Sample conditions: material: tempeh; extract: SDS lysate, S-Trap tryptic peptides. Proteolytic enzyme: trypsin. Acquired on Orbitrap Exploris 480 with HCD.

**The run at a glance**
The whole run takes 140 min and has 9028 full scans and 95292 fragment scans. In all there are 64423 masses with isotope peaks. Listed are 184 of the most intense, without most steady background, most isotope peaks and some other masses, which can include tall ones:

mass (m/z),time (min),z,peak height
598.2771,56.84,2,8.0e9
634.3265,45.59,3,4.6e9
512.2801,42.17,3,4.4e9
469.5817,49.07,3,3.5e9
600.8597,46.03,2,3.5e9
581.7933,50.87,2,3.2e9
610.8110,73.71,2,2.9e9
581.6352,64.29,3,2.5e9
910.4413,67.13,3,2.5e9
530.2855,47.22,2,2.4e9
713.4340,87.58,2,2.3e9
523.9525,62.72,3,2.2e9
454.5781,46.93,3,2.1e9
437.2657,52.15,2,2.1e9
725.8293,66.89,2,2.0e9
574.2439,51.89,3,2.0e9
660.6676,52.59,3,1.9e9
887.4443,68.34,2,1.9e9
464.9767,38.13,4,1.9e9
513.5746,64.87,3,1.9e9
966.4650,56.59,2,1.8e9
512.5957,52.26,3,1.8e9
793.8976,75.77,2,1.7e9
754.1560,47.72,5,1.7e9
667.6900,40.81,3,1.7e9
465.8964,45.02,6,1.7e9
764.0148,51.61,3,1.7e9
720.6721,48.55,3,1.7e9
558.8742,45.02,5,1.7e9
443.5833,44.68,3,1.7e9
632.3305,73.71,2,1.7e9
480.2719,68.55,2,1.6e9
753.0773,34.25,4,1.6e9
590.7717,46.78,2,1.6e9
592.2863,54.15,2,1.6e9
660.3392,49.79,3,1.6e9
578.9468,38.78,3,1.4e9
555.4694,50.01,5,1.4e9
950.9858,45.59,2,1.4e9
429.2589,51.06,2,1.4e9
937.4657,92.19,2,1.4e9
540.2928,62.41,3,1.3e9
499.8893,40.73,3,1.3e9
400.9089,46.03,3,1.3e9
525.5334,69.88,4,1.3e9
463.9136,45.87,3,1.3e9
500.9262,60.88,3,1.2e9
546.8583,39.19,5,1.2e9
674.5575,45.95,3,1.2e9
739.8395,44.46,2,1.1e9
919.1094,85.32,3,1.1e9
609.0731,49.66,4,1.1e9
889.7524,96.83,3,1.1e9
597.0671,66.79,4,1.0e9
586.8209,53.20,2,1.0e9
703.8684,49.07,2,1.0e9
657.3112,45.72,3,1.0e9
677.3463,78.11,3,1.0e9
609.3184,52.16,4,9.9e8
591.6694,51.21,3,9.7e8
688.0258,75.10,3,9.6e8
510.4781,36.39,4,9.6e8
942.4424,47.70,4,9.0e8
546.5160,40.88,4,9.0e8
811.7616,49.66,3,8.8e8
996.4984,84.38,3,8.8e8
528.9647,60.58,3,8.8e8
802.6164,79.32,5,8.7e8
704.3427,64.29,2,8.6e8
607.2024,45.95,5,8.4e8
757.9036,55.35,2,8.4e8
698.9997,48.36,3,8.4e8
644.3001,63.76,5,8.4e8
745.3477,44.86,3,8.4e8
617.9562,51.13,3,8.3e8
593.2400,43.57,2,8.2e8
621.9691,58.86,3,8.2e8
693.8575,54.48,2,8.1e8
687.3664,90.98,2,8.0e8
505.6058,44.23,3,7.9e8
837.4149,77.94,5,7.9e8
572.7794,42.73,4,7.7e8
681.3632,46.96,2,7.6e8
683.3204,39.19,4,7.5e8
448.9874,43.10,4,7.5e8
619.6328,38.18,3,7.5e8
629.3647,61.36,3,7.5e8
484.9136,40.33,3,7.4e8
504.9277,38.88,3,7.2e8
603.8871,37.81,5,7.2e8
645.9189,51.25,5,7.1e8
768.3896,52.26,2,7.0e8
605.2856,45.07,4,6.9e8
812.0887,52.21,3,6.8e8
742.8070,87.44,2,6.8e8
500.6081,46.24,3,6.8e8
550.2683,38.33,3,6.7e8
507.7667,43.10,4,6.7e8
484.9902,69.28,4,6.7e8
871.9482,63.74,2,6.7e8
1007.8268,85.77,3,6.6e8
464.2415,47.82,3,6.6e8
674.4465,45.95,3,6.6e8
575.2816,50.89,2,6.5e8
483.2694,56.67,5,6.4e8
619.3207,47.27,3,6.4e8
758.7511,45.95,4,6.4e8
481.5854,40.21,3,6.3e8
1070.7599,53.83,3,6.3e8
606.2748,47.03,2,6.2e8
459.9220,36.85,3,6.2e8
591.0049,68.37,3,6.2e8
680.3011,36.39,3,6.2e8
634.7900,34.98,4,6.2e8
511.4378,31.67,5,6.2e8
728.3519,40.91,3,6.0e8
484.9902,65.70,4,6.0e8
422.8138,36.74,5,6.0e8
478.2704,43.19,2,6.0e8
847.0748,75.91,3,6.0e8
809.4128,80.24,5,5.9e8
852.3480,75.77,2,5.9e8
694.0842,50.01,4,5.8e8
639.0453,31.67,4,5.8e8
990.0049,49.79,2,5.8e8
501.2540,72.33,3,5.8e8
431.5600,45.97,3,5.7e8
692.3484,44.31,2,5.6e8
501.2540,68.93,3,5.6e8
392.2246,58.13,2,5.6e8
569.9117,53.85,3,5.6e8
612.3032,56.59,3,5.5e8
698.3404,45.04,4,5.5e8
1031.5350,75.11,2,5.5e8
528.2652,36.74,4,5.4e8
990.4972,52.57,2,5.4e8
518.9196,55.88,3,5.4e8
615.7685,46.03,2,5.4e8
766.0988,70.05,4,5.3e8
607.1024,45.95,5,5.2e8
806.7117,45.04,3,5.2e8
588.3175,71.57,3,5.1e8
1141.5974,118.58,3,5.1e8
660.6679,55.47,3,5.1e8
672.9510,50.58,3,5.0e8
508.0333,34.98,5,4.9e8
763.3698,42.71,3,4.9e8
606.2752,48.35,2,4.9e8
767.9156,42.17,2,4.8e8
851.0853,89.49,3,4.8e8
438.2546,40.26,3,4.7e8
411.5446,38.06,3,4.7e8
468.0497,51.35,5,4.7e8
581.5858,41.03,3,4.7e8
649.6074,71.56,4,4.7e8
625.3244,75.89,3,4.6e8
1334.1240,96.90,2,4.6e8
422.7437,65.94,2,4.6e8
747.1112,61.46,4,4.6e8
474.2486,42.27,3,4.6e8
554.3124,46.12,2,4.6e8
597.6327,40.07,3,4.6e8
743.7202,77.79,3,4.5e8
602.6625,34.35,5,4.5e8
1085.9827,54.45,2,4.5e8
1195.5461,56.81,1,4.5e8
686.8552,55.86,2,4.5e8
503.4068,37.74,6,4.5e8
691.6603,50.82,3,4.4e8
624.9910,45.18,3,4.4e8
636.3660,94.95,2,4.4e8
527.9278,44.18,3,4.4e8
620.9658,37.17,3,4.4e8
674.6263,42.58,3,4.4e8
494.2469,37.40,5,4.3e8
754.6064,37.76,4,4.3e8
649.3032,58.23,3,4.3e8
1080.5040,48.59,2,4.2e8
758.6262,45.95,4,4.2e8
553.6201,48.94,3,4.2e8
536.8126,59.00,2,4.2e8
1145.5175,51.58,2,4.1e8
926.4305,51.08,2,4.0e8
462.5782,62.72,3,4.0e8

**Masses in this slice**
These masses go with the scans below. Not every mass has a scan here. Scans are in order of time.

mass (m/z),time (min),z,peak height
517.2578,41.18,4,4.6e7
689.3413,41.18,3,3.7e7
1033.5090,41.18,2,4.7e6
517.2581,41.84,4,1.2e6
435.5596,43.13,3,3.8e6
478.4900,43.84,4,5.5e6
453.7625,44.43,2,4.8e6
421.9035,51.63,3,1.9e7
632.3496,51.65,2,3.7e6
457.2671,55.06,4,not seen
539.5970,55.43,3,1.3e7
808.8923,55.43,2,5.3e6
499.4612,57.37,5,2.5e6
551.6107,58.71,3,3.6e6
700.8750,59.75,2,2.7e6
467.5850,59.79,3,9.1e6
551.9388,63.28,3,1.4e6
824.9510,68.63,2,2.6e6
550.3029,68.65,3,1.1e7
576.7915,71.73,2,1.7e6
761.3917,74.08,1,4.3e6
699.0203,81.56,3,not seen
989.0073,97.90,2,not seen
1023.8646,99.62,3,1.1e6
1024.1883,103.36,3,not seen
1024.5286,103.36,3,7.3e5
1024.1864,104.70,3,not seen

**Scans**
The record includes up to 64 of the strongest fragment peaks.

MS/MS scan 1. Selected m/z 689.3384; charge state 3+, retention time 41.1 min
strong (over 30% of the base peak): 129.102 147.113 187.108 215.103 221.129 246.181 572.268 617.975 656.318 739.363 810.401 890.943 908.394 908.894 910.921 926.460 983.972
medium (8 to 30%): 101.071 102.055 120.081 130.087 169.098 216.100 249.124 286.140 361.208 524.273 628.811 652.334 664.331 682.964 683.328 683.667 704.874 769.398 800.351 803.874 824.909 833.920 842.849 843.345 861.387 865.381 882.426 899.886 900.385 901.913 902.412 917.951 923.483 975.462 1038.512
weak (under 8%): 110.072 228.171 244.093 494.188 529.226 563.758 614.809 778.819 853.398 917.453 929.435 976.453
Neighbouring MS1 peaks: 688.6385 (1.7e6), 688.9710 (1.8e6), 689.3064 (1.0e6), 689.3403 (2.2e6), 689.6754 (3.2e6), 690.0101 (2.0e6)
Likeliest peptide: VDANEEKNKDLASQYDVK, very strong, 99%
Peaks accounted for:
* 101.071 = imm. Q
* 102.055 = imm. E
* 129.102 = y1-H2O
* 130.087 = y1-NH3
* 147.113 = y1
* 187.108 = a2
* 215.103 = b2
* 216.100 = int(SQ)
* 228.171 = y2-H2O
* 244.093 = int(NE)
* 246.181 = y2
* 286.140 = b3
* 361.208 = y3
* 494.188 = int(SQYD)
* 524.273 = y4
* 529.226 = b5
* 563.758 = b10-NH3++
* 572.268 = b10++
* 617.975 = y16+++
* 628.811 = b11++
* 652.334 = y5
* 656.318 = y17+++
* 664.331 = b12++
* 683.667 = prec-NH3+++
* 704.874 = y12++
* 739.363 = y6
* 769.398 = y13++
* 810.401 = y7
* 824.909 = y14-H2O++
* 833.920 = y14++
* 882.426 = y15-NH3++
* 890.943 = y15++
* 901.913 = b16-H2O++
* 902.412 = b16-NH3++
* 910.921 = b16++
* 917.453 = y16-H2O++
* 917.951 = y16-NH3++
* 923.483 = y8
* 926.460 = y16++
* 975.462 = y17-NH3++
* 983.972 = y17++
* 1038.512 = y9

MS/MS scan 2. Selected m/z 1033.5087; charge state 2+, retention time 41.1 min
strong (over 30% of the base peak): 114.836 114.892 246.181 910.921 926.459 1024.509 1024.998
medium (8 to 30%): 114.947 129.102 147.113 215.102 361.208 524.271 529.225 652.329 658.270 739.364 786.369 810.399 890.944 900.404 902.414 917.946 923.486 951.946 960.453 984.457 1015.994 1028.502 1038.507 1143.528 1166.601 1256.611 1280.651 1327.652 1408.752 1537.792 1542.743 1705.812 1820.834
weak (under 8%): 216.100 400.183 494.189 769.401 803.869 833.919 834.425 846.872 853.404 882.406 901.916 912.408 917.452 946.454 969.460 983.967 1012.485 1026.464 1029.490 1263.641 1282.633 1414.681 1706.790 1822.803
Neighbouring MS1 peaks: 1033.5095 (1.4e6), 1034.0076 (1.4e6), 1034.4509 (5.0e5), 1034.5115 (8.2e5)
The same neutral mass as scan 1, in a different charge state and at about the same time. Shared peaks include scan 1's y7, y8, y9, y13++, y14++, y15++, y16++ and y17++.
Likeliest peptide: VDANEEKNKDLASQYDVK, very strong, 99%
Peaks accounted for:
* 129.102 = y1-H2O
* 147.113 = y1
* 215.102 = b2
* 216.100 = int(SQ)
* 246.181 = y2
* 361.208 = y3
* 400.183 = b4
* 494.189 = int(SQYD)
* 524.271 = y4
* 529.225 = b5
* 652.329 = y5
* 658.270 = b6
* 739.364 = y6
* 769.401 = y13++
* 786.369 = b7
* 810.399 = y7
* 833.919 = y14++
* 834.425 = y14++ 13C
* 853.404 = b15++
* 882.406 = b8-H2O
* 890.944 = y15++
* 900.404 = b8
* 901.916 = b16-H2O++
* 902.414 = b16-NH3++
* 910.921 = b16++
* 917.452 = y16-H2O++
* 917.946 = y16-NH3++
* 923.486 = y8
* 926.459 = y16++
* 951.946 = b17-NH3++
* 960.453 = b17++
* 983.967 = y17++
* 1024.509 = prec-H2O++
* 1024.998 = prec-NH3++
* 1028.502 = b9
* 1038.507 = y9
* 1143.528 = b10
* 1166.601 = y10
* 1256.611 = b11
* 1280.651 = y11
* 1327.652 = b12
* 1408.752 = y12
* 1414.681 = b13
* 1537.792 = y13
* 1542.743 = b14
* 1705.812 = b15
* 1820.834 = b16

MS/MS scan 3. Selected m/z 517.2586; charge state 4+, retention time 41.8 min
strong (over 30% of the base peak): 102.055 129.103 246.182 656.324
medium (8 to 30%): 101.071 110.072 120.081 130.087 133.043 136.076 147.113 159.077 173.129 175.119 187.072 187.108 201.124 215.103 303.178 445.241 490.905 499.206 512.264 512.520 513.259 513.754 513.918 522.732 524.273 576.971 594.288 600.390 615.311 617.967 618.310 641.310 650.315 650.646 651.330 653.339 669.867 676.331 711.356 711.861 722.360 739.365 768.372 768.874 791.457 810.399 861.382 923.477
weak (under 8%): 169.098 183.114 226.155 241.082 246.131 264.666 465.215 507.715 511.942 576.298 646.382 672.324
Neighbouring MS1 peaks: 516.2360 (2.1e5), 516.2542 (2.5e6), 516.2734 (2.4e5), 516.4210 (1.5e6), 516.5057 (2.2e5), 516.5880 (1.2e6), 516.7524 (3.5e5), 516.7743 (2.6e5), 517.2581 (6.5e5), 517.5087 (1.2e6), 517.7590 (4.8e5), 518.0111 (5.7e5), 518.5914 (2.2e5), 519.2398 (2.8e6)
Same neutral mass as scan 2, at another charge. Recurring here: scan 2's b2, y1, y2, y4, y6, y7 and y8.
Likeliest peptide: VDANEEKNKDLASQYDVK, very strong, 99%
Peaks accounted for:
* 101.071 = imm. Q
* 102.055 = imm. E
* 129.103 = y1-H2O
* 130.087 = y1-NH3
* 136.076 = imm. Y
* 147.113 = y1
* 187.108 = a2
* 215.103 = b2
* 246.182 = y2
* 513.259 = y13+++
* 524.273 = y4
* 594.288 = y15+++
* 617.967 = y16+++
* 656.324 = y17+++
* 739.365 = y6
* 810.399 = y7
* 923.477 = y8

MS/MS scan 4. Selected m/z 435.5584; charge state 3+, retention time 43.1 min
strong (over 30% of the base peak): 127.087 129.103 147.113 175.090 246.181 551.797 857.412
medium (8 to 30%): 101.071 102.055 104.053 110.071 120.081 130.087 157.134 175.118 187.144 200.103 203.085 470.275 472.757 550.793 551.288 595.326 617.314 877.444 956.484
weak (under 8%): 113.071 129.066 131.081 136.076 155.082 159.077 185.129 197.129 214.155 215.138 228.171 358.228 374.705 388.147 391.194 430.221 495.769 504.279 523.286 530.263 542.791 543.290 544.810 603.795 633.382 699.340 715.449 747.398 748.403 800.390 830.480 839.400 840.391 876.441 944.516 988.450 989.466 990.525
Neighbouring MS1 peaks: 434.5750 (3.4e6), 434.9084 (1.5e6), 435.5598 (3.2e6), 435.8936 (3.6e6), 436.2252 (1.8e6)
Likeliest peptide: AMGTNDVRVDVK, very strong, 99%
Peaks accounted for:
* 104.053 = imm. M
* 129.103 = y1-H2O
* 130.087 = y1-NH3
* 131.081 = int(GT-CO)
* 147.113 = y1
* 159.077 = int(GT)
* 175.090 = a2
* 203.085 = b2
* 228.171 = y2-H2O
* 246.181 = y2
* 358.228 = y6++
* 388.147 = int(GTND)
* 470.275 = int(DVRV)
* 472.757 = y8++
* 523.286 = y9++
* 542.791 = y10-H2O++
* 543.290 = y10-H2O++ 13C
* 551.797 = y10++
* 617.314 = y11++
* 715.449 = y6
* 830.480 = y7
* 944.516 = y8

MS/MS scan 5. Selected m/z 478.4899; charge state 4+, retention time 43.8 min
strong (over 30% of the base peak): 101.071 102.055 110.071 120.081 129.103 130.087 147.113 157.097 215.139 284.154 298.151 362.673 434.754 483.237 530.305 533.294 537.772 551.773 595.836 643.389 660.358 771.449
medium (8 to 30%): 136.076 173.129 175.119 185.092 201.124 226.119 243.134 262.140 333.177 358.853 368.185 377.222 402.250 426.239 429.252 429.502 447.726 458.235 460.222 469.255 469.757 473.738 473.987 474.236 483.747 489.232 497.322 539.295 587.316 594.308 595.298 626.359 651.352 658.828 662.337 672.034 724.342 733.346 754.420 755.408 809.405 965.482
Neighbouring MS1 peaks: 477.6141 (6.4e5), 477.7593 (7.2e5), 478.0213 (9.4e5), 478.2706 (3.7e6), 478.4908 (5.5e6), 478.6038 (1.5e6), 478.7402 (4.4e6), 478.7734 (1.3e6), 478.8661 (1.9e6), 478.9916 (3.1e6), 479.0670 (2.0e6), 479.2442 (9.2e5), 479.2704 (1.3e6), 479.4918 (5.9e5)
Likeliest peptide: ARETHELGAHFESLADK, very strong, 99%
Peaks accounted for:
* 102.055 = imm. E
* 110.071 = imm. H
* 120.081 = imm. F
* 129.103 = y1-H2O
* 130.087 = y1-NH3
* 147.113 = y1
* 173.129 = int(SL-CO)
* 201.124 = int(SL)
* 215.139 = int(EL-CO)
* 243.134 = int(EL)
* 262.140 = y2
* 298.151 = b5++
* 333.177 = y3
* 362.673 = b6++
* 368.185 = b10+++
* 447.726 = b8++
* 458.235 = b4
* 460.222 = b12+++
* 473.738 = y8++
* 473.987 = prec-H2O++++
* 474.236 = prec-NH3++++
* 489.232 = b13+++
* 533.294 = y5
* 551.773 = b10++
* 594.308 = y11++
* 595.298 = b5
* 658.828 = y12++
* 662.337 = y6
* 724.342 = b6
* 733.346 = b13++
* 809.405 = y7
* 965.482 = b9
Apparently also in the isolation window: SPQLQNLR [z=2] - y1 175.119, b2 185.092, y3 402.250, y4 530.305, y5 643.389, y6 771.449

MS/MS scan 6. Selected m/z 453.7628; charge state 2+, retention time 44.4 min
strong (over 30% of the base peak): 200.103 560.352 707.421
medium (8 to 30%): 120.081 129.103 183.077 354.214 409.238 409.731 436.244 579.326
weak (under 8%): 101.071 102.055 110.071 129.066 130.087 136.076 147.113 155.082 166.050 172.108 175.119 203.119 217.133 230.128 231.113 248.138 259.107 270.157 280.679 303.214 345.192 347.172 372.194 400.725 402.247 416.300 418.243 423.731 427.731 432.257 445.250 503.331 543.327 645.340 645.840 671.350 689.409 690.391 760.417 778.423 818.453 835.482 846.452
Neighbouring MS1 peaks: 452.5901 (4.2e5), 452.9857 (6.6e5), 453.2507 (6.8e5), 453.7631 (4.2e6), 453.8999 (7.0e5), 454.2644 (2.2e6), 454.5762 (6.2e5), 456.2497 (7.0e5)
Likeliest peptide: AQFGSLRK, very strong, 99%
Peaks accounted for:
* 101.071 = imm. Q
* 120.081 = imm. F
* 129.103 = y1-H2O
* 130.087 = y1-NH3
* 147.113 = y1
* 172.108 = a2
* 183.077 = b2-NH3
* 200.103 = b2
* 280.679 = y5++
* 303.214 = y2
* 347.172 = b3
* 354.214 = y6++
* 372.194 = b7-NH3++
* 409.238 = y7-H2O++
* 409.731 = y7-NH3++
* 416.300 = y3
* 418.243 = y7++
* 445.250 = prec-NH3++
* 503.331 = y4
* 543.327 = y5-NH3
* 560.352 = y5
* 689.409 = y6-H2O
* 690.391 = y6-NH3
* 707.421 = y6
* 760.417 = b7
* 818.453 = y7-NH3
* 835.482 = y7

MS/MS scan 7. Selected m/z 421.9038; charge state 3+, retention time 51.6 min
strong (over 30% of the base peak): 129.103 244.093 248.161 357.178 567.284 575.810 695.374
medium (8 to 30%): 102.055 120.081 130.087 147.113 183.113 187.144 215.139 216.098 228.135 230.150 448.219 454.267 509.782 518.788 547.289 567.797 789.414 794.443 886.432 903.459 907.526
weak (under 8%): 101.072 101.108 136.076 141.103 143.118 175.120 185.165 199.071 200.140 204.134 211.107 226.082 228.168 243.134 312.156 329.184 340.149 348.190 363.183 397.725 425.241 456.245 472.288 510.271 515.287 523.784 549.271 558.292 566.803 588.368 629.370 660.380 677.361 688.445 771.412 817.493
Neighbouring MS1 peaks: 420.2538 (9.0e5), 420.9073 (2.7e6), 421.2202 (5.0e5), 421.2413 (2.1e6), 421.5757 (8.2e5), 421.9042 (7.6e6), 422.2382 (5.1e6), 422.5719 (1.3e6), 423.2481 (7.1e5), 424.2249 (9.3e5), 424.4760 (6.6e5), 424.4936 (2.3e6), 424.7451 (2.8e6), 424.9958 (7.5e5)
Likeliest peptide: INELVKGFDTK, very strong, 99%
Peaks accounted for:
* 101.108 = imm. K
* 102.055 = imm. E
* 120.081 = imm. F
* 129.103 = y1-H2O
* 130.087 = y1-NH3
* 147.113 = y1
* 200.140 = a2
* 211.107 = b2-NH3
* 215.139 = int(EL-CO)
* 216.098 = int(NE-CO)
* 226.082 = int(NE-H2O)
* 228.135 = b2
* 230.150 = y2-H2O
* 243.134 = int(EL)
* 244.093 = int(NE)
* 248.161 = y2
* 329.184 = a3
* 340.149 = b3-NH3
* 348.190 = y6++
* 357.178 = b3
* 397.725 = y7++
* 448.219 = int(KGFD)
* 454.267 = y8++
* 456.245 = int(NELV)
* 509.782 = y9-H2O++
* 510.271 = y9-NH3++
* 518.788 = y9++
* 549.271 = y5-H2O
* 566.803 = y10-H2O++
* 575.810 = y10++
* 677.361 = y6-H2O
* 695.374 = y6
* 794.443 = y7
* 907.526 = y8

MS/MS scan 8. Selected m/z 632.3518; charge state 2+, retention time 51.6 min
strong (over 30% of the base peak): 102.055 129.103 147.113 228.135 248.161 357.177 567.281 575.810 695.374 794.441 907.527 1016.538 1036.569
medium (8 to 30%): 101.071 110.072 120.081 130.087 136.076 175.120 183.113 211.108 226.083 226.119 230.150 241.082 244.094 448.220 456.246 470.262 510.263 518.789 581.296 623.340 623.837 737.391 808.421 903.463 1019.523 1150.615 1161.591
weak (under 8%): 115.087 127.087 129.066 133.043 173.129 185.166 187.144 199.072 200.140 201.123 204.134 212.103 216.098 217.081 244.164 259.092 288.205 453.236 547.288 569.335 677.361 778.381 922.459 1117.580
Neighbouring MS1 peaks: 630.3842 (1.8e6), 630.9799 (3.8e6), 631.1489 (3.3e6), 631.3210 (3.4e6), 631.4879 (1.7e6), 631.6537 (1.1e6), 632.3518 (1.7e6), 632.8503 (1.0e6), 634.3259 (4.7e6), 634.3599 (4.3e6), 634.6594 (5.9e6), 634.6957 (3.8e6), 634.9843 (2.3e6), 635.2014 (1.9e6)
Same neutral mass as scan 7, in a different charge state and at about the same time. Shared peaks include that scan's b3, y1, y2, y6, y7, y8, y9++ and y10++.
Likeliest peptide: INELVKGFDTK, very strong, 99%
Peaks accounted for:
* 102.055 = imm. E
* 120.081 = imm. F
* 129.103 = y1-H2O
* 130.087 = y1-NH3
* 147.113 = y1
* 199.072 = int(DT-H2O)
* 200.140 = a2
* 211.108 = b2-NH3
* 216.098 = int(NE-CO)
* 217.081 = int(DT)
* 226.083 = int(NE-H2O)
* 228.135 = b2
* 230.150 = y2-H2O
* 244.094 = int(NE)
* 248.161 = y2
* 357.177 = b3
* 448.220 = int(KGFD)
* 453.236 = b4-NH3
* 456.246 = int(NELV)
* 470.262 = b4
* 518.789 = y9++
* 567.281 = y5
* 569.335 = b5
* 575.810 = y10++
* 623.837 = prec-NH3++
* 677.361 = y6-H2O
* 695.374 = y6
* 794.441 = y7
* 907.527 = y8
* 1016.538 = b9
* 1036.569 = y9
* 1150.615 = y10

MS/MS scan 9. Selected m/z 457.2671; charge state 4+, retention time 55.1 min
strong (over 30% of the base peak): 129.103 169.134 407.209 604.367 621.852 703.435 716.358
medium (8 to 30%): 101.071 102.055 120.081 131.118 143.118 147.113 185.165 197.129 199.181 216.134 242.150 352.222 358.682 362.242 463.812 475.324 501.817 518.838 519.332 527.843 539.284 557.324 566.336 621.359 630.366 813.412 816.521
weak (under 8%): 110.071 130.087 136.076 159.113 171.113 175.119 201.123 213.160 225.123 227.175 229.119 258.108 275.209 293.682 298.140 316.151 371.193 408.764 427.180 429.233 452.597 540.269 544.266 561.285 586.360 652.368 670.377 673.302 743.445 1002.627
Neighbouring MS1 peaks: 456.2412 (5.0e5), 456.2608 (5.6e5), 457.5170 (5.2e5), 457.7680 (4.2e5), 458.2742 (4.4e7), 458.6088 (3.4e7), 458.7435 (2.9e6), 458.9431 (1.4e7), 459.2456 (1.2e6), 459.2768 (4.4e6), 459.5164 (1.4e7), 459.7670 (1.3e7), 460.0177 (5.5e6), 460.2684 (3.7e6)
Likeliest peptide: IIN(+0.98)SDEVQSVVRPIKK, strong, 85%
Peaks accounted for:
* 101.071 = imm. Q
* 102.055 = imm. E
* 129.103 = y1-H2O
* 130.087 = y1-NH3
* 147.113 = y1
* 199.181 = a2
* 227.175 = b2
* 275.209 = y2
* 362.242 = y6-NH3++
* 429.233 = b4
* 463.812 = y8++
* 518.838 = y9-H2O++
* 519.332 = y9-NH3++
* 527.843 = y9++
* 544.266 = b5
* 673.302 = b6

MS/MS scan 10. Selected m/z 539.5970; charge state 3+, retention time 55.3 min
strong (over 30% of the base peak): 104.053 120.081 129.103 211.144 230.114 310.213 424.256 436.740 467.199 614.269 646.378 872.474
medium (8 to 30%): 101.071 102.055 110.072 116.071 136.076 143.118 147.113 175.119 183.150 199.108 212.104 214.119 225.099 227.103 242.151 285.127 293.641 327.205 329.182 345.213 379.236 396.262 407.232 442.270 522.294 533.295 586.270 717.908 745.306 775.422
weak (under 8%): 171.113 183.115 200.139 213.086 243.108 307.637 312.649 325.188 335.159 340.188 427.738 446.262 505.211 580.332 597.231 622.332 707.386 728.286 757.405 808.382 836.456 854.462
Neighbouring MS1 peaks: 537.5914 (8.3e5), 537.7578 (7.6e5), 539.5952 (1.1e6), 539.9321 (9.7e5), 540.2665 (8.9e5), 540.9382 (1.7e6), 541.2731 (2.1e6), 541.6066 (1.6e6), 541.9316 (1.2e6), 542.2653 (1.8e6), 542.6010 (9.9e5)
Likeliest peptide: SHNQFMPELSTPTK, very strong, 99%
Peaks accounted for:
* 101.071 = imm. Q
* 102.055 = imm. E
* 104.053 = imm. M
* 110.072 = imm. H
* 116.071 = y2-NH3++
* 120.081 = imm. F
* 129.103 = y1-H2O
* 147.113 = y1
* 171.113 = int(TP-CO)
* 199.108 = int(TP)
* 225.099 = b2
* 227.103 = int(PE)
* 243.108 = int(NQ)
* 307.637 = b5++
* 327.205 = y3-H2O
* 340.188 = int(PEL)
* 345.213 = y3
* 427.738 = y8-H2O++
* 436.740 = y8++
* 446.262 = y4
* 467.199 = b4
* 505.211 = int(FMPE)
* 533.295 = y5
* 586.270 = b10++
* 614.269 = b5
* 646.378 = y6
* 728.286 = b6-NH3
* 745.306 = b6
* 757.405 = y7-H2O
* 775.422 = y7
* 854.462 = y8-H2O
* 872.474 = y8

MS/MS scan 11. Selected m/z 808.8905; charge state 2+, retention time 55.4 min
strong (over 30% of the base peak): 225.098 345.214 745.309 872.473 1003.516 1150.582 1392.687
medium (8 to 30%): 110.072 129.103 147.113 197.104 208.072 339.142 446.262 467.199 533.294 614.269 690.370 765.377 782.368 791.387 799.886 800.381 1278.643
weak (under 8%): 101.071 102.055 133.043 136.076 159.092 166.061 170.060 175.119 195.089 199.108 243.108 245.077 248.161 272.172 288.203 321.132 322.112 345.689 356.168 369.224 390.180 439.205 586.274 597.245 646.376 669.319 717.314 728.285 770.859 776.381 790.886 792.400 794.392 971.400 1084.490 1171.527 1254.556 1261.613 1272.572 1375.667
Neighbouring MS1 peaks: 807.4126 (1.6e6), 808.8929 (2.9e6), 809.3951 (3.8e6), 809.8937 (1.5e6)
The same neutral mass as scan 10, at another charge and at about the same time. The peaks in common include that scan's b5, b6, y1, y3, y4, y5, y6 and y8.
Likeliest peptide: SHNQFMPELSTPTK, very strong, 99%
Peaks accounted for:
* 101.071 = imm. Q
* 102.055 = imm. E
* 110.072 = imm. H
* 129.103 = y1-H2O
* 147.113 = y1
* 197.104 = a2
* 199.108 = int(TP)
* 225.098 = b2
* 243.108 = int(NQ)
* 248.161 = y2
* 321.132 = b3-H2O
* 322.112 = b3-NH3
* 339.142 = b3
* 345.214 = y3
* 390.180 = int(NQF)
* 439.205 = a4
* 446.262 = y4
* 467.199 = b4
* 533.294 = y5
* 586.274 = a5
* 597.245 = b5-NH3
* 614.269 = b5
* 646.376 = y6
* 717.314 = a6
* 728.285 = b6-NH3
* 745.309 = b6
* 765.377 = y13++
* 799.886 = prec-H2O++
* 800.381 = prec-NH3++
* 872.473 = y8
* 971.400 = b8
* 1003.516 = y9
* 1084.490 = b9
* 1150.582 = y10
* 1171.527 = b10
* 1254.556 = b11-H2O
* 1261.613 = y11-NH3
* 1272.572 = b11
* 1278.643 = y11
* 1375.667 = y12-NH3
* 1392.687 = y12

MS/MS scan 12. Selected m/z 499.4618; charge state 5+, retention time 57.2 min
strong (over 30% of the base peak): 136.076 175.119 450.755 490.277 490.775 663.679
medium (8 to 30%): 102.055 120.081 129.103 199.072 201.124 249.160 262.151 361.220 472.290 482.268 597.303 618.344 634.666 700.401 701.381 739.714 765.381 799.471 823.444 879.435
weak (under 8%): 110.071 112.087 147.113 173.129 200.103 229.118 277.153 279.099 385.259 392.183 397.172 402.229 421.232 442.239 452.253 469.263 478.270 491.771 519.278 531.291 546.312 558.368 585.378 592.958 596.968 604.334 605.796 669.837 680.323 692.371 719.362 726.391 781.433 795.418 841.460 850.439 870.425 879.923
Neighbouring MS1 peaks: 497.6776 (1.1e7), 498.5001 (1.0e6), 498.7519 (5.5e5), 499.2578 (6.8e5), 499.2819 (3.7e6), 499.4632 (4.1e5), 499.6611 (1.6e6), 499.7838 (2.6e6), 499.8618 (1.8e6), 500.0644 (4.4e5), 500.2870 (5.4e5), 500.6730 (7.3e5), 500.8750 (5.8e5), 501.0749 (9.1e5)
Likeliest peptide: IYDISLEAHIKPAGHEDSGVVSR, very strong, 99%
Peaks accounted for:
* 102.055 = imm. E
* 110.071 = imm. H
* 112.087 = imm. R-NH3
* 136.076 = imm. Y
* 175.119 = y1
* 249.160 = a2
* 262.151 = y2
* 277.153 = b2
* 361.220 = y3
* 392.183 = b3
* 596.968 = y17+++
* 597.303 = y17+++ 13C
* 604.334 = y6
* 605.796 = y12++
* 634.666 = y18+++
* 663.679 = y19+++
* 669.837 = y13++
* 701.381 = y20+++
* 719.362 = y7
* 726.391 = b13++
* 739.714 = y21+++
* 823.444 = b15++
* 879.435 = b16-NH3++

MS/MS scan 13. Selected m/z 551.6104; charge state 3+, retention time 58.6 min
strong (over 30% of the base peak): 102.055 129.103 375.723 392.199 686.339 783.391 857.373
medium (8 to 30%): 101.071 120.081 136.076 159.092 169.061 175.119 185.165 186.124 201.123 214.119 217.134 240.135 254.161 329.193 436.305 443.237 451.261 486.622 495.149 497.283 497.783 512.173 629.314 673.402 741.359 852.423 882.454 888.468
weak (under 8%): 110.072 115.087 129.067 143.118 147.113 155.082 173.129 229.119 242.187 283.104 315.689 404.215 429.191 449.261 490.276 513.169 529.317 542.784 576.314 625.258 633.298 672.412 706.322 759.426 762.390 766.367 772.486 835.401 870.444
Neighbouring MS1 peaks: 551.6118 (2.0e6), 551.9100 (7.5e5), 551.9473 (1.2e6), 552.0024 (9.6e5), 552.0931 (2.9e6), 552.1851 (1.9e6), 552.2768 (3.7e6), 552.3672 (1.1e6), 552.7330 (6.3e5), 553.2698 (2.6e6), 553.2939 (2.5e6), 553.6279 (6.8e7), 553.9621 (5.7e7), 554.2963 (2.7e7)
Likeliest peptide: EGNNDLKVPGWNGPR, very strong, 99%
Peaks accounted for:
* 102.055 = a1
* 155.082 = int(PG)
* 159.092 = imm. W
* 169.061 = b2-H2O
* 175.119 = y1
* 201.123 = int(DL-CO)
* 229.119 = int(DL)
* 242.187 = int(LK)
* 254.161 = y2-H2O
* 283.104 = b3-H2O
* 329.193 = y3
* 392.199 = y7++
* 443.237 = y4
* 512.173 = b5-H2O
* 625.258 = b6-H2O
* 629.314 = y5
* 686.339 = y6
* 762.390 = y14++
* 766.367 = y7-NH3
* 783.391 = y7
* 852.423 = b8-H2O
* 882.454 = y8

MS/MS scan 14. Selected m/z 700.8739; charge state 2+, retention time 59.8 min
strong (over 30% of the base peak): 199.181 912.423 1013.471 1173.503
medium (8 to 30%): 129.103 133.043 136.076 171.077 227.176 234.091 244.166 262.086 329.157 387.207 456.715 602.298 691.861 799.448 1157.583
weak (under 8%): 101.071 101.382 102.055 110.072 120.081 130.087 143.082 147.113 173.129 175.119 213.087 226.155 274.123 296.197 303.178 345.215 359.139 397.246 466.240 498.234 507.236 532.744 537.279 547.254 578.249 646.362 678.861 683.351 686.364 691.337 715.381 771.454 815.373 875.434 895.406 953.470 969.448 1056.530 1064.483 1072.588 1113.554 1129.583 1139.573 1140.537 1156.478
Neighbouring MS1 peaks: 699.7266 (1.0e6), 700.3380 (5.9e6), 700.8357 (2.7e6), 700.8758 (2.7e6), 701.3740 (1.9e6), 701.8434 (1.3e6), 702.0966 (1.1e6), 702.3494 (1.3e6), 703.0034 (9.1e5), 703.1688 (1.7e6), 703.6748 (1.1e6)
Likeliest peptide: GRDPLFLPC(+57.02)TPK, very strong, 99%
Peaks accounted for:
* 120.081 = imm. F
* 129.103 = y1-H2O
* 130.087 = y1-NH3
* 133.043 = imm. C(cam)
* 147.113 = y1
* 226.155 = y2-H2O
* 244.166 = y2
* 329.157 = b3
* 345.215 = y3
* 602.298 = y5
* 686.364 = b6
* 691.861 = prec-H2O++
* 715.381 = y6
* 771.454 = a7
* 799.448 = b7
* 1056.530 = b9
* 1072.588 = y9
* 1129.583 = a10
* 1139.573 = b10-H2O
* 1157.583 = b10

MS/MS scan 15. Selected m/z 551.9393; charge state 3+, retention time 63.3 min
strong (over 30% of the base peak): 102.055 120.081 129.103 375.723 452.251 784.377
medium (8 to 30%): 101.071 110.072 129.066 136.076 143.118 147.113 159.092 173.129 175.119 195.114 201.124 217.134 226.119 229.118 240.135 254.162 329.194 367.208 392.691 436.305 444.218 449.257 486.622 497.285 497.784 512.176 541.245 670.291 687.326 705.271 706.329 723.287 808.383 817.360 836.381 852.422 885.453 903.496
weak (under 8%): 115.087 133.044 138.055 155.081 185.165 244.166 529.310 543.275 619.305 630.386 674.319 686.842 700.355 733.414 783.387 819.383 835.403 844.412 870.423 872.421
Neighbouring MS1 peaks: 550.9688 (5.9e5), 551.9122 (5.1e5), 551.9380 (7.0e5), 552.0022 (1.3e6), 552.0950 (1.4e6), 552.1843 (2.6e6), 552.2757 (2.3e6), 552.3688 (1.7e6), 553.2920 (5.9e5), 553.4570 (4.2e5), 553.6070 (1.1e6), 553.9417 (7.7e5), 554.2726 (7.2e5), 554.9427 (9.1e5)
Against scan 13, the neutral mass is about 0.99 Da heavier. The peaks in common include scan 13's y1 and y3. Shifted by that mass, divided by the ion's charge: scan 13's y4 to 444.218, y6 to 687.326, y7 to 784.377, y7++ to 392.691.
Likeliest peptide: EGNNDLKVPGWN(+0.98)GPR, strong, 85%
Peaks accounted for:
* 102.055 = a1
* 159.092 = imm. W
* 175.119 = y1
* 254.162 = y2-H2O
* 329.194 = y3
* 392.691 = y7++
* 444.218 = y4
* 512.176 = b5-H2O
* 670.291 = y6-NH3
* 687.326 = y6
* 784.377 = y7
* 852.422 = b8-H2O

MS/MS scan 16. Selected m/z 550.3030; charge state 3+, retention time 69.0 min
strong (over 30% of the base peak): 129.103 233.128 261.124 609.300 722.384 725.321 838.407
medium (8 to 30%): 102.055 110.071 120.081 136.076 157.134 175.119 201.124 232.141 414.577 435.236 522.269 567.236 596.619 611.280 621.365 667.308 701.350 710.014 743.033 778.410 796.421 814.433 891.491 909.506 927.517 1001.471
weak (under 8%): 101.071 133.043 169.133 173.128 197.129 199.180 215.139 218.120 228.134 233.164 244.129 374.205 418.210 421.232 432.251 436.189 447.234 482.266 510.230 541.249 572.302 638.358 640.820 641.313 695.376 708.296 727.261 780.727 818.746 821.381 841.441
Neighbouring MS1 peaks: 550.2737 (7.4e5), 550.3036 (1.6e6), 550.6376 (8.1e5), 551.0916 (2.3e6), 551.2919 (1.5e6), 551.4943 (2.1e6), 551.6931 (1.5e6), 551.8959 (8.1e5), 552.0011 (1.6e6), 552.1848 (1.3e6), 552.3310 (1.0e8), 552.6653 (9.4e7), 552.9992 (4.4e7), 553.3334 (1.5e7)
Likeliest peptide: ELDKGIGTIISSPYR, strong, 90%
Peaks accounted for:
* 102.055 = a1
* 136.076 = imm. Y
* 175.119 = y1
* 215.139 = a2
* 218.120 = y3++
* 228.134 = int(GIG)
* 418.210 = y3-NH3
* 435.236 = y3
* 522.269 = y4
* 609.300 = y5
* 638.358 = b6-H2O
* 695.376 = b7-H2O
* 722.384 = y6
* 796.421 = b8-H2O
* 814.433 = b8
* 909.506 = b9-H2O
* 927.517 = b9

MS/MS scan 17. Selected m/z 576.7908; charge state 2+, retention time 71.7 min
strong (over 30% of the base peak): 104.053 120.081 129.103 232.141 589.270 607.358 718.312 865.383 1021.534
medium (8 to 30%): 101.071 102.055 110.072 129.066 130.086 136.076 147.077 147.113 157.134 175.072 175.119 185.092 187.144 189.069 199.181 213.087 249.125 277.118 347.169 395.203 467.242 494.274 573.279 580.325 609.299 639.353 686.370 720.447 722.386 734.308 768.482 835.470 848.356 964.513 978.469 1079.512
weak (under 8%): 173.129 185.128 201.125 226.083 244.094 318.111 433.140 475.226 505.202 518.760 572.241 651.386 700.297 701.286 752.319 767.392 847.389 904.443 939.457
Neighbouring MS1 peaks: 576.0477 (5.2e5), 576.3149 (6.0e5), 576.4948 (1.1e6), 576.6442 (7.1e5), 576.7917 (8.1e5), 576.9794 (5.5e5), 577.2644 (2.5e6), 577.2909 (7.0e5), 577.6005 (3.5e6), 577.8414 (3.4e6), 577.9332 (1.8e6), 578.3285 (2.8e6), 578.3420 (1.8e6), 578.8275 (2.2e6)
Likeliest peptide: MGEDLLVYGR, very strong, 99%
Peaks accounted for:
* 102.055 = imm. E
* 104.053 = imm. M
* 136.076 = imm. Y
* 175.119 = y1
* 189.069 = b2
* 232.141 = y2
* 318.111 = b3
* 395.203 = y3
* 433.140 = b4
* 494.274 = y4
* 607.358 = y5
* 720.447 = y6
* 835.470 = y7
* 964.513 = y8
* 978.469 = b9
* 1021.534 = y9

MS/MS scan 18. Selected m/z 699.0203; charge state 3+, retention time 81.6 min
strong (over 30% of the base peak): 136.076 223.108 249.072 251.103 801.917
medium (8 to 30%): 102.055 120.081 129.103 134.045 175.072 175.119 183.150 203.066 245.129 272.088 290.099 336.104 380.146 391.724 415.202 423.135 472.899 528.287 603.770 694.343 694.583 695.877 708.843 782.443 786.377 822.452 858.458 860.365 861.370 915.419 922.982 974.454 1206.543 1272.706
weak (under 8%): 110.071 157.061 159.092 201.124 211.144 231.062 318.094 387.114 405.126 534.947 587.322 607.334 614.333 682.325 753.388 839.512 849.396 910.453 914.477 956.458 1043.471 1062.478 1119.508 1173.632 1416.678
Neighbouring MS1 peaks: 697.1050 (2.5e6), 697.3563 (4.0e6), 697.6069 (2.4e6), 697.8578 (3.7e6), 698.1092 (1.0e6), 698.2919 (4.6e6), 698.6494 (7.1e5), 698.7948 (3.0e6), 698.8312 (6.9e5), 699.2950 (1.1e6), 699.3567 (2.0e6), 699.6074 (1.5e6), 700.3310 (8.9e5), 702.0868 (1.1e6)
Likeliest peptide: SYELPDGQVITIGDERFR, strong, 90%
Peaks accounted for:
* 102.055 = imm. E
* 120.081 = imm. F
* 136.076 = imm. Y
* 175.119 = y1
* 223.108 = a2
* 251.103 = b2
* 380.146 = b3
* 607.334 = y4
* 695.877 = y12++
* 753.388 = y13++
* 801.917 = y14++
* 858.458 = y15++
* 922.982 = y16++
Apparently also in the isolation window: LGPM(+15.99)IGC(+57.02)DLSSDD [z=2] - y1 134.045, y2 249.072, y3 336.104, b4 415.202, y4 423.135, b5 528.287, b8 860.365

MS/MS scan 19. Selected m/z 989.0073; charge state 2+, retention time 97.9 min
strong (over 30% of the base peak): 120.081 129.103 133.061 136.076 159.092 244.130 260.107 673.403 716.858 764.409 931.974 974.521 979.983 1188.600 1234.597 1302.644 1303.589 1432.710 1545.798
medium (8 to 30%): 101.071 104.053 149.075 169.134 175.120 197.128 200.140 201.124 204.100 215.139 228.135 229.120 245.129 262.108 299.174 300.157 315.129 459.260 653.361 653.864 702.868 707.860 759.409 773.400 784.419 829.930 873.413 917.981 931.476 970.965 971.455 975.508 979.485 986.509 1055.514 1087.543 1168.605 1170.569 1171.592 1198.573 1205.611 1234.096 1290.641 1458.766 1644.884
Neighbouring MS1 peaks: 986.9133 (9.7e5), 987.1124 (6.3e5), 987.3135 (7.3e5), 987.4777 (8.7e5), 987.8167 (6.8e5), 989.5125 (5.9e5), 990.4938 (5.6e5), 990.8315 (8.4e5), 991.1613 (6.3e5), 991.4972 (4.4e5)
Likeliest peptide: YTIGSVDHITTPFIVEAN, very strong, 99%
Peaks accounted for:
* 120.081 = imm. F
* 133.061 = y1
* 136.076 = imm. Y
* 204.100 = y2
* 244.130 = int(GSV)
* 300.157 = int(TTP)
* 315.129 = y3-H2O
* 459.260 = int(TPFI)
* 707.860 = b13-H2O++
* 716.858 = b13++
* 764.409 = b14-H2O++
* 773.400 = b14++
* 873.413 = b8
* 979.983 = prec-H2O++
* 986.509 = b9
* 1087.543 = b10
* 1170.569 = b11-H2O
* 1188.600 = b11
* 1432.710 = b13
* 1545.798 = b14
* 1644.884 = b15

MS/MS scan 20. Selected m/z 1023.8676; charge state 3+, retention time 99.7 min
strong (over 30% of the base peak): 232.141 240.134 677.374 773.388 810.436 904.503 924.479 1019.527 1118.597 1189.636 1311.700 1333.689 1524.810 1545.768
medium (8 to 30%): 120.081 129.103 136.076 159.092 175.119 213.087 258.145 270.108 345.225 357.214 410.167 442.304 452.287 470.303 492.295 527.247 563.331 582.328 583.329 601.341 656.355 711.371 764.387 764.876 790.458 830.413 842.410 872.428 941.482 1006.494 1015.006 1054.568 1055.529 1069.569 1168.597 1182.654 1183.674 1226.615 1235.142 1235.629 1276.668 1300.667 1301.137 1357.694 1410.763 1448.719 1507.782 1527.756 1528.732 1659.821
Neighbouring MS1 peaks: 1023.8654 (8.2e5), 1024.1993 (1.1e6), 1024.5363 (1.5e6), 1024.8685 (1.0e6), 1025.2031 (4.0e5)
Likeliest peptide: GTVVLMPKNELEVNPDGSAVDNLNAFLGR, very strong, 99%
Peaks accounted for:
* 120.081 = imm. F
* 175.119 = y1
* 213.087 = int(PD)
* 232.141 = y2
* 240.134 = b3-H2O
* 258.145 = b3
* 270.108 = int(PDG)
* 345.225 = y3
* 357.214 = b4
* 442.304 = a5
* 452.287 = b5-H2O
* 470.303 = b5
* 492.295 = y4
* 527.247 = int(PDGSAV)
* 563.331 = y5
* 582.328 = int(PKNEL)
* 583.329 = b6-H2O
* 601.341 = b6
* 656.355 = b12++
* 677.374 = y6
* 711.371 = int(PKNELE)
* 764.387 = y15-H2O++
* 764.876 = y15-NH3++
* 773.388 = y15++
* 790.458 = y7
* 830.413 = y16++
* 904.503 = y8
* 1019.527 = y9
* 1069.569 = b10
* 1118.597 = y10
* 1182.654 = b11
* 1189.636 = y11
* 1226.615 = y23-NH3++
* 1276.668 = y12
* 1311.700 = b12
* 1333.689 = y13
* 1410.763 = b13
* 1448.719 = y14
* 1507.782 = b14-NH3
* 1524.810 = b14
* 1527.756 = y15-H2O
* 1528.732 = y15-NH3
* 1545.768 = y15
* 1659.821 = y16

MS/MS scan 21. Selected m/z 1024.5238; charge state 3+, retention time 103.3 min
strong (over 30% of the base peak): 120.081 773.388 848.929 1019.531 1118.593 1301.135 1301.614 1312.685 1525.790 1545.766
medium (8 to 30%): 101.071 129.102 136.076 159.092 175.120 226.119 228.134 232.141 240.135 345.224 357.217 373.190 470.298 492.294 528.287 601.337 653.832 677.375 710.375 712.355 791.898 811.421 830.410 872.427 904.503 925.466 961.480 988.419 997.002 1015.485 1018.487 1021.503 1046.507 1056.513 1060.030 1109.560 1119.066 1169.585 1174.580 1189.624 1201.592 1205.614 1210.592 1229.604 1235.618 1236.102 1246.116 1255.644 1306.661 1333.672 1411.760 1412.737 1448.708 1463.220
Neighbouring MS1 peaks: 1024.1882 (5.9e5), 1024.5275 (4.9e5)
Likeliest peptide: GTVVLMPKN(+0.98)ELEVNPDGSAVDNLNAFLGR at M+1, strong, 90%
Peaks accounted for:
* 120.081 = imm. F
* 175.120 = y1
* 228.134 = int(NL)
* 232.141 = y2
* 240.135 = b3-H2O
* 345.224 = y3
* 357.217 = b4
* 470.298 = b5
* 492.294 = y4
* 601.337 = b6
* 677.375 = y6
* 712.355 = int(PKN(+0.98)ELE)
* 773.388 = y15++
* 830.410 = y16++
* 904.503 = y8
* 1019.531 = y9
* 1056.513 = y20-H2O++
* 1118.593 = y10
* 1189.624 = y11
* 1235.618 = y23++
* 1246.116 = b24-NH3++
* 1301.135 = y24++
* 1312.685 = b12
* 1333.672 = y13
* 1411.760 = b13
* 1448.708 = y14
* 1525.790 = b14
* 1545.766 = y15

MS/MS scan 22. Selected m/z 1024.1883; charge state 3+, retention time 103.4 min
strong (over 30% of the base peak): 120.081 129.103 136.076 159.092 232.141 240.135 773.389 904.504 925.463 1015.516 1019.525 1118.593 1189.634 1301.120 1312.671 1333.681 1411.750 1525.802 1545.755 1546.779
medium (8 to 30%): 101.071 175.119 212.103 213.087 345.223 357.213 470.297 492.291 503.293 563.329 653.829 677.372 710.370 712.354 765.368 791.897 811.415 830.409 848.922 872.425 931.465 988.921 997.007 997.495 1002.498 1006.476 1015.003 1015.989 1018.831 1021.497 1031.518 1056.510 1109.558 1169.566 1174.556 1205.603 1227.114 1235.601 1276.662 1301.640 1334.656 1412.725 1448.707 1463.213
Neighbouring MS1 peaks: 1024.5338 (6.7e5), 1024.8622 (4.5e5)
Against scan 20, this peptide measures about 0.96 Da heavier. The peaks in common include scan 20's y10, y11, y12, y13, y14, y15, y15++ and y16++. Shifted by that mass: scan 20's b12 to 1312.671, b13 to 1411.750, b14 to 1525.802.
Likeliest peptide: GTVVLMPKN(+0.98)ELEVNPDGSAVDNLNAFLGR, strong, 90%
Peaks accounted for:
* 120.081 = imm. F
* 175.119 = y1
* 212.103 = int(NP)
* 213.087 = int(PD)
* 232.141 = y2
* 240.135 = b3-H2O
* 345.223 = y3
* 357.213 = b4
* 470.297 = b5
* 492.291 = y4
* 563.329 = y5
* 677.372 = y6
* 712.354 = int(PKN(+0.98)ELE)
* 773.389 = y15++
* 830.409 = y16++
* 904.504 = y8
* 1002.498 = y9-NH3
* 1019.525 = y9
* 1056.510 = y20-H2O++
* 1118.593 = y10
* 1189.634 = y11
* 1227.114 = y23-NH3++
* 1235.601 = y23++
* 1276.662 = y12
* 1301.120 = y24++
* 1312.671 = b12
* 1333.681 = y13
* 1411.750 = b13
* 1448.707 = y14
* 1525.802 = b14
* 1545.755 = y15

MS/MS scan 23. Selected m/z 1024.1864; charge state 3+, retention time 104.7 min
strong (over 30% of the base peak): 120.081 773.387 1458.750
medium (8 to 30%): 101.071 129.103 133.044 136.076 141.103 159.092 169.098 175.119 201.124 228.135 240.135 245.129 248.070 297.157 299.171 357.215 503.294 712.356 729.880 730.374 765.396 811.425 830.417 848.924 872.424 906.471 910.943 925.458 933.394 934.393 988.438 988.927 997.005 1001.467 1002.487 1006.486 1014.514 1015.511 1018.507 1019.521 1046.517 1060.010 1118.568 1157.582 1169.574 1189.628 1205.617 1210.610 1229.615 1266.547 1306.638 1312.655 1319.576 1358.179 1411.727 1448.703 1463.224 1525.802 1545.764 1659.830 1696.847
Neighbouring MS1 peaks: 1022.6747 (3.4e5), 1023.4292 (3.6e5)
Likeliest peptide: GTVVLMPKN(+0.98)ELEVNPDGSAVDNLNAFLGR, weak, 45%; else GTVVLMPKNELEVN(+0.98)PDGSAVDNLNAFLGR, very weak, 20%
Same sequence; the site is what is uncertain.
Peaks accounted for (first sequence):
* 120.081 = imm. F
* 175.119 = y1
* 240.135 = b3-H2O
* 299.171 = int(LNA)
* 357.215 = b4
* 712.356 = int(PKN(+0.98)ELE)
* 773.387 = y15++
* 830.417 = y16++
* 1002.487 = y9-NH3
* 1018.507 = prec-NH3+++
* 1019.521 = y9
* 1189.628 = y11
* 1411.727 = b13
* 1448.703 = y14
* 1525.802 = b14
* 1545.764 = y15
* 1659.830 = y16

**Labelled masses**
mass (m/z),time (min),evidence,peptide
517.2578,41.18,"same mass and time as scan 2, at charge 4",VDANEEKNKDLASQYDVK
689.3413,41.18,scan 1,VDANEEKNKDLASQYDVK
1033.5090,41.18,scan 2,VDANEEKNKDLASQYDVK
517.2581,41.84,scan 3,VDANEEKNKDLASQYDVK
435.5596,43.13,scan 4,AMGTNDVRVDVK
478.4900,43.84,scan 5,ARETHELGAHFESLADK
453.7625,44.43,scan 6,AQFGSLRK
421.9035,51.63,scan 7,INELVKGFDTK
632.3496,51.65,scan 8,INELVKGFDTK
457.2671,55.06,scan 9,IIN(+0.98)SDEVQSVVRPIKK
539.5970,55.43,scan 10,SHNQFMPELSTPTK
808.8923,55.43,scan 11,SHNQFMPELSTPTK
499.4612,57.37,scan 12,IYDISLEAHIKPAGHEDSGVVSR
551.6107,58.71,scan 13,EGNNDLKVPGWNGPR
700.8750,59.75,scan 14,GRDPLFLPC(+57.02)TPK
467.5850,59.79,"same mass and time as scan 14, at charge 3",GRDPLFLPC(+57.02)TPK
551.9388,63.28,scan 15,EGNNDLKVPGWN(+0.98)GPR
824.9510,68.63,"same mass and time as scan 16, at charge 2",ELDKGIGTIISSPYR
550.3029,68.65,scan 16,ELDKGIGTIISSPYR
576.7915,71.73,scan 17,MGEDLLVYGR
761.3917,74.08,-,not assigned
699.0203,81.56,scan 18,SYELPDGQVITIGDERFR
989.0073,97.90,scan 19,YTIGSVDHITTPFIVEAN
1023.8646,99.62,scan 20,GTVVLMPKNELEVNPDGSAVDNLNAFLGR
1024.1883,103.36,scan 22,GTVVLMPKN(+0.98)ELEVNPDGSAVDNLNAFLGR
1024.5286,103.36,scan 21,GTVVLMPKN(+0.98)ELEVNPDGSAVDNLNAFLGR at M+1
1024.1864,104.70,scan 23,GTVVLMPKN(+0.98)ELEVNPDGSAVDNLNAFLGR (only a guess)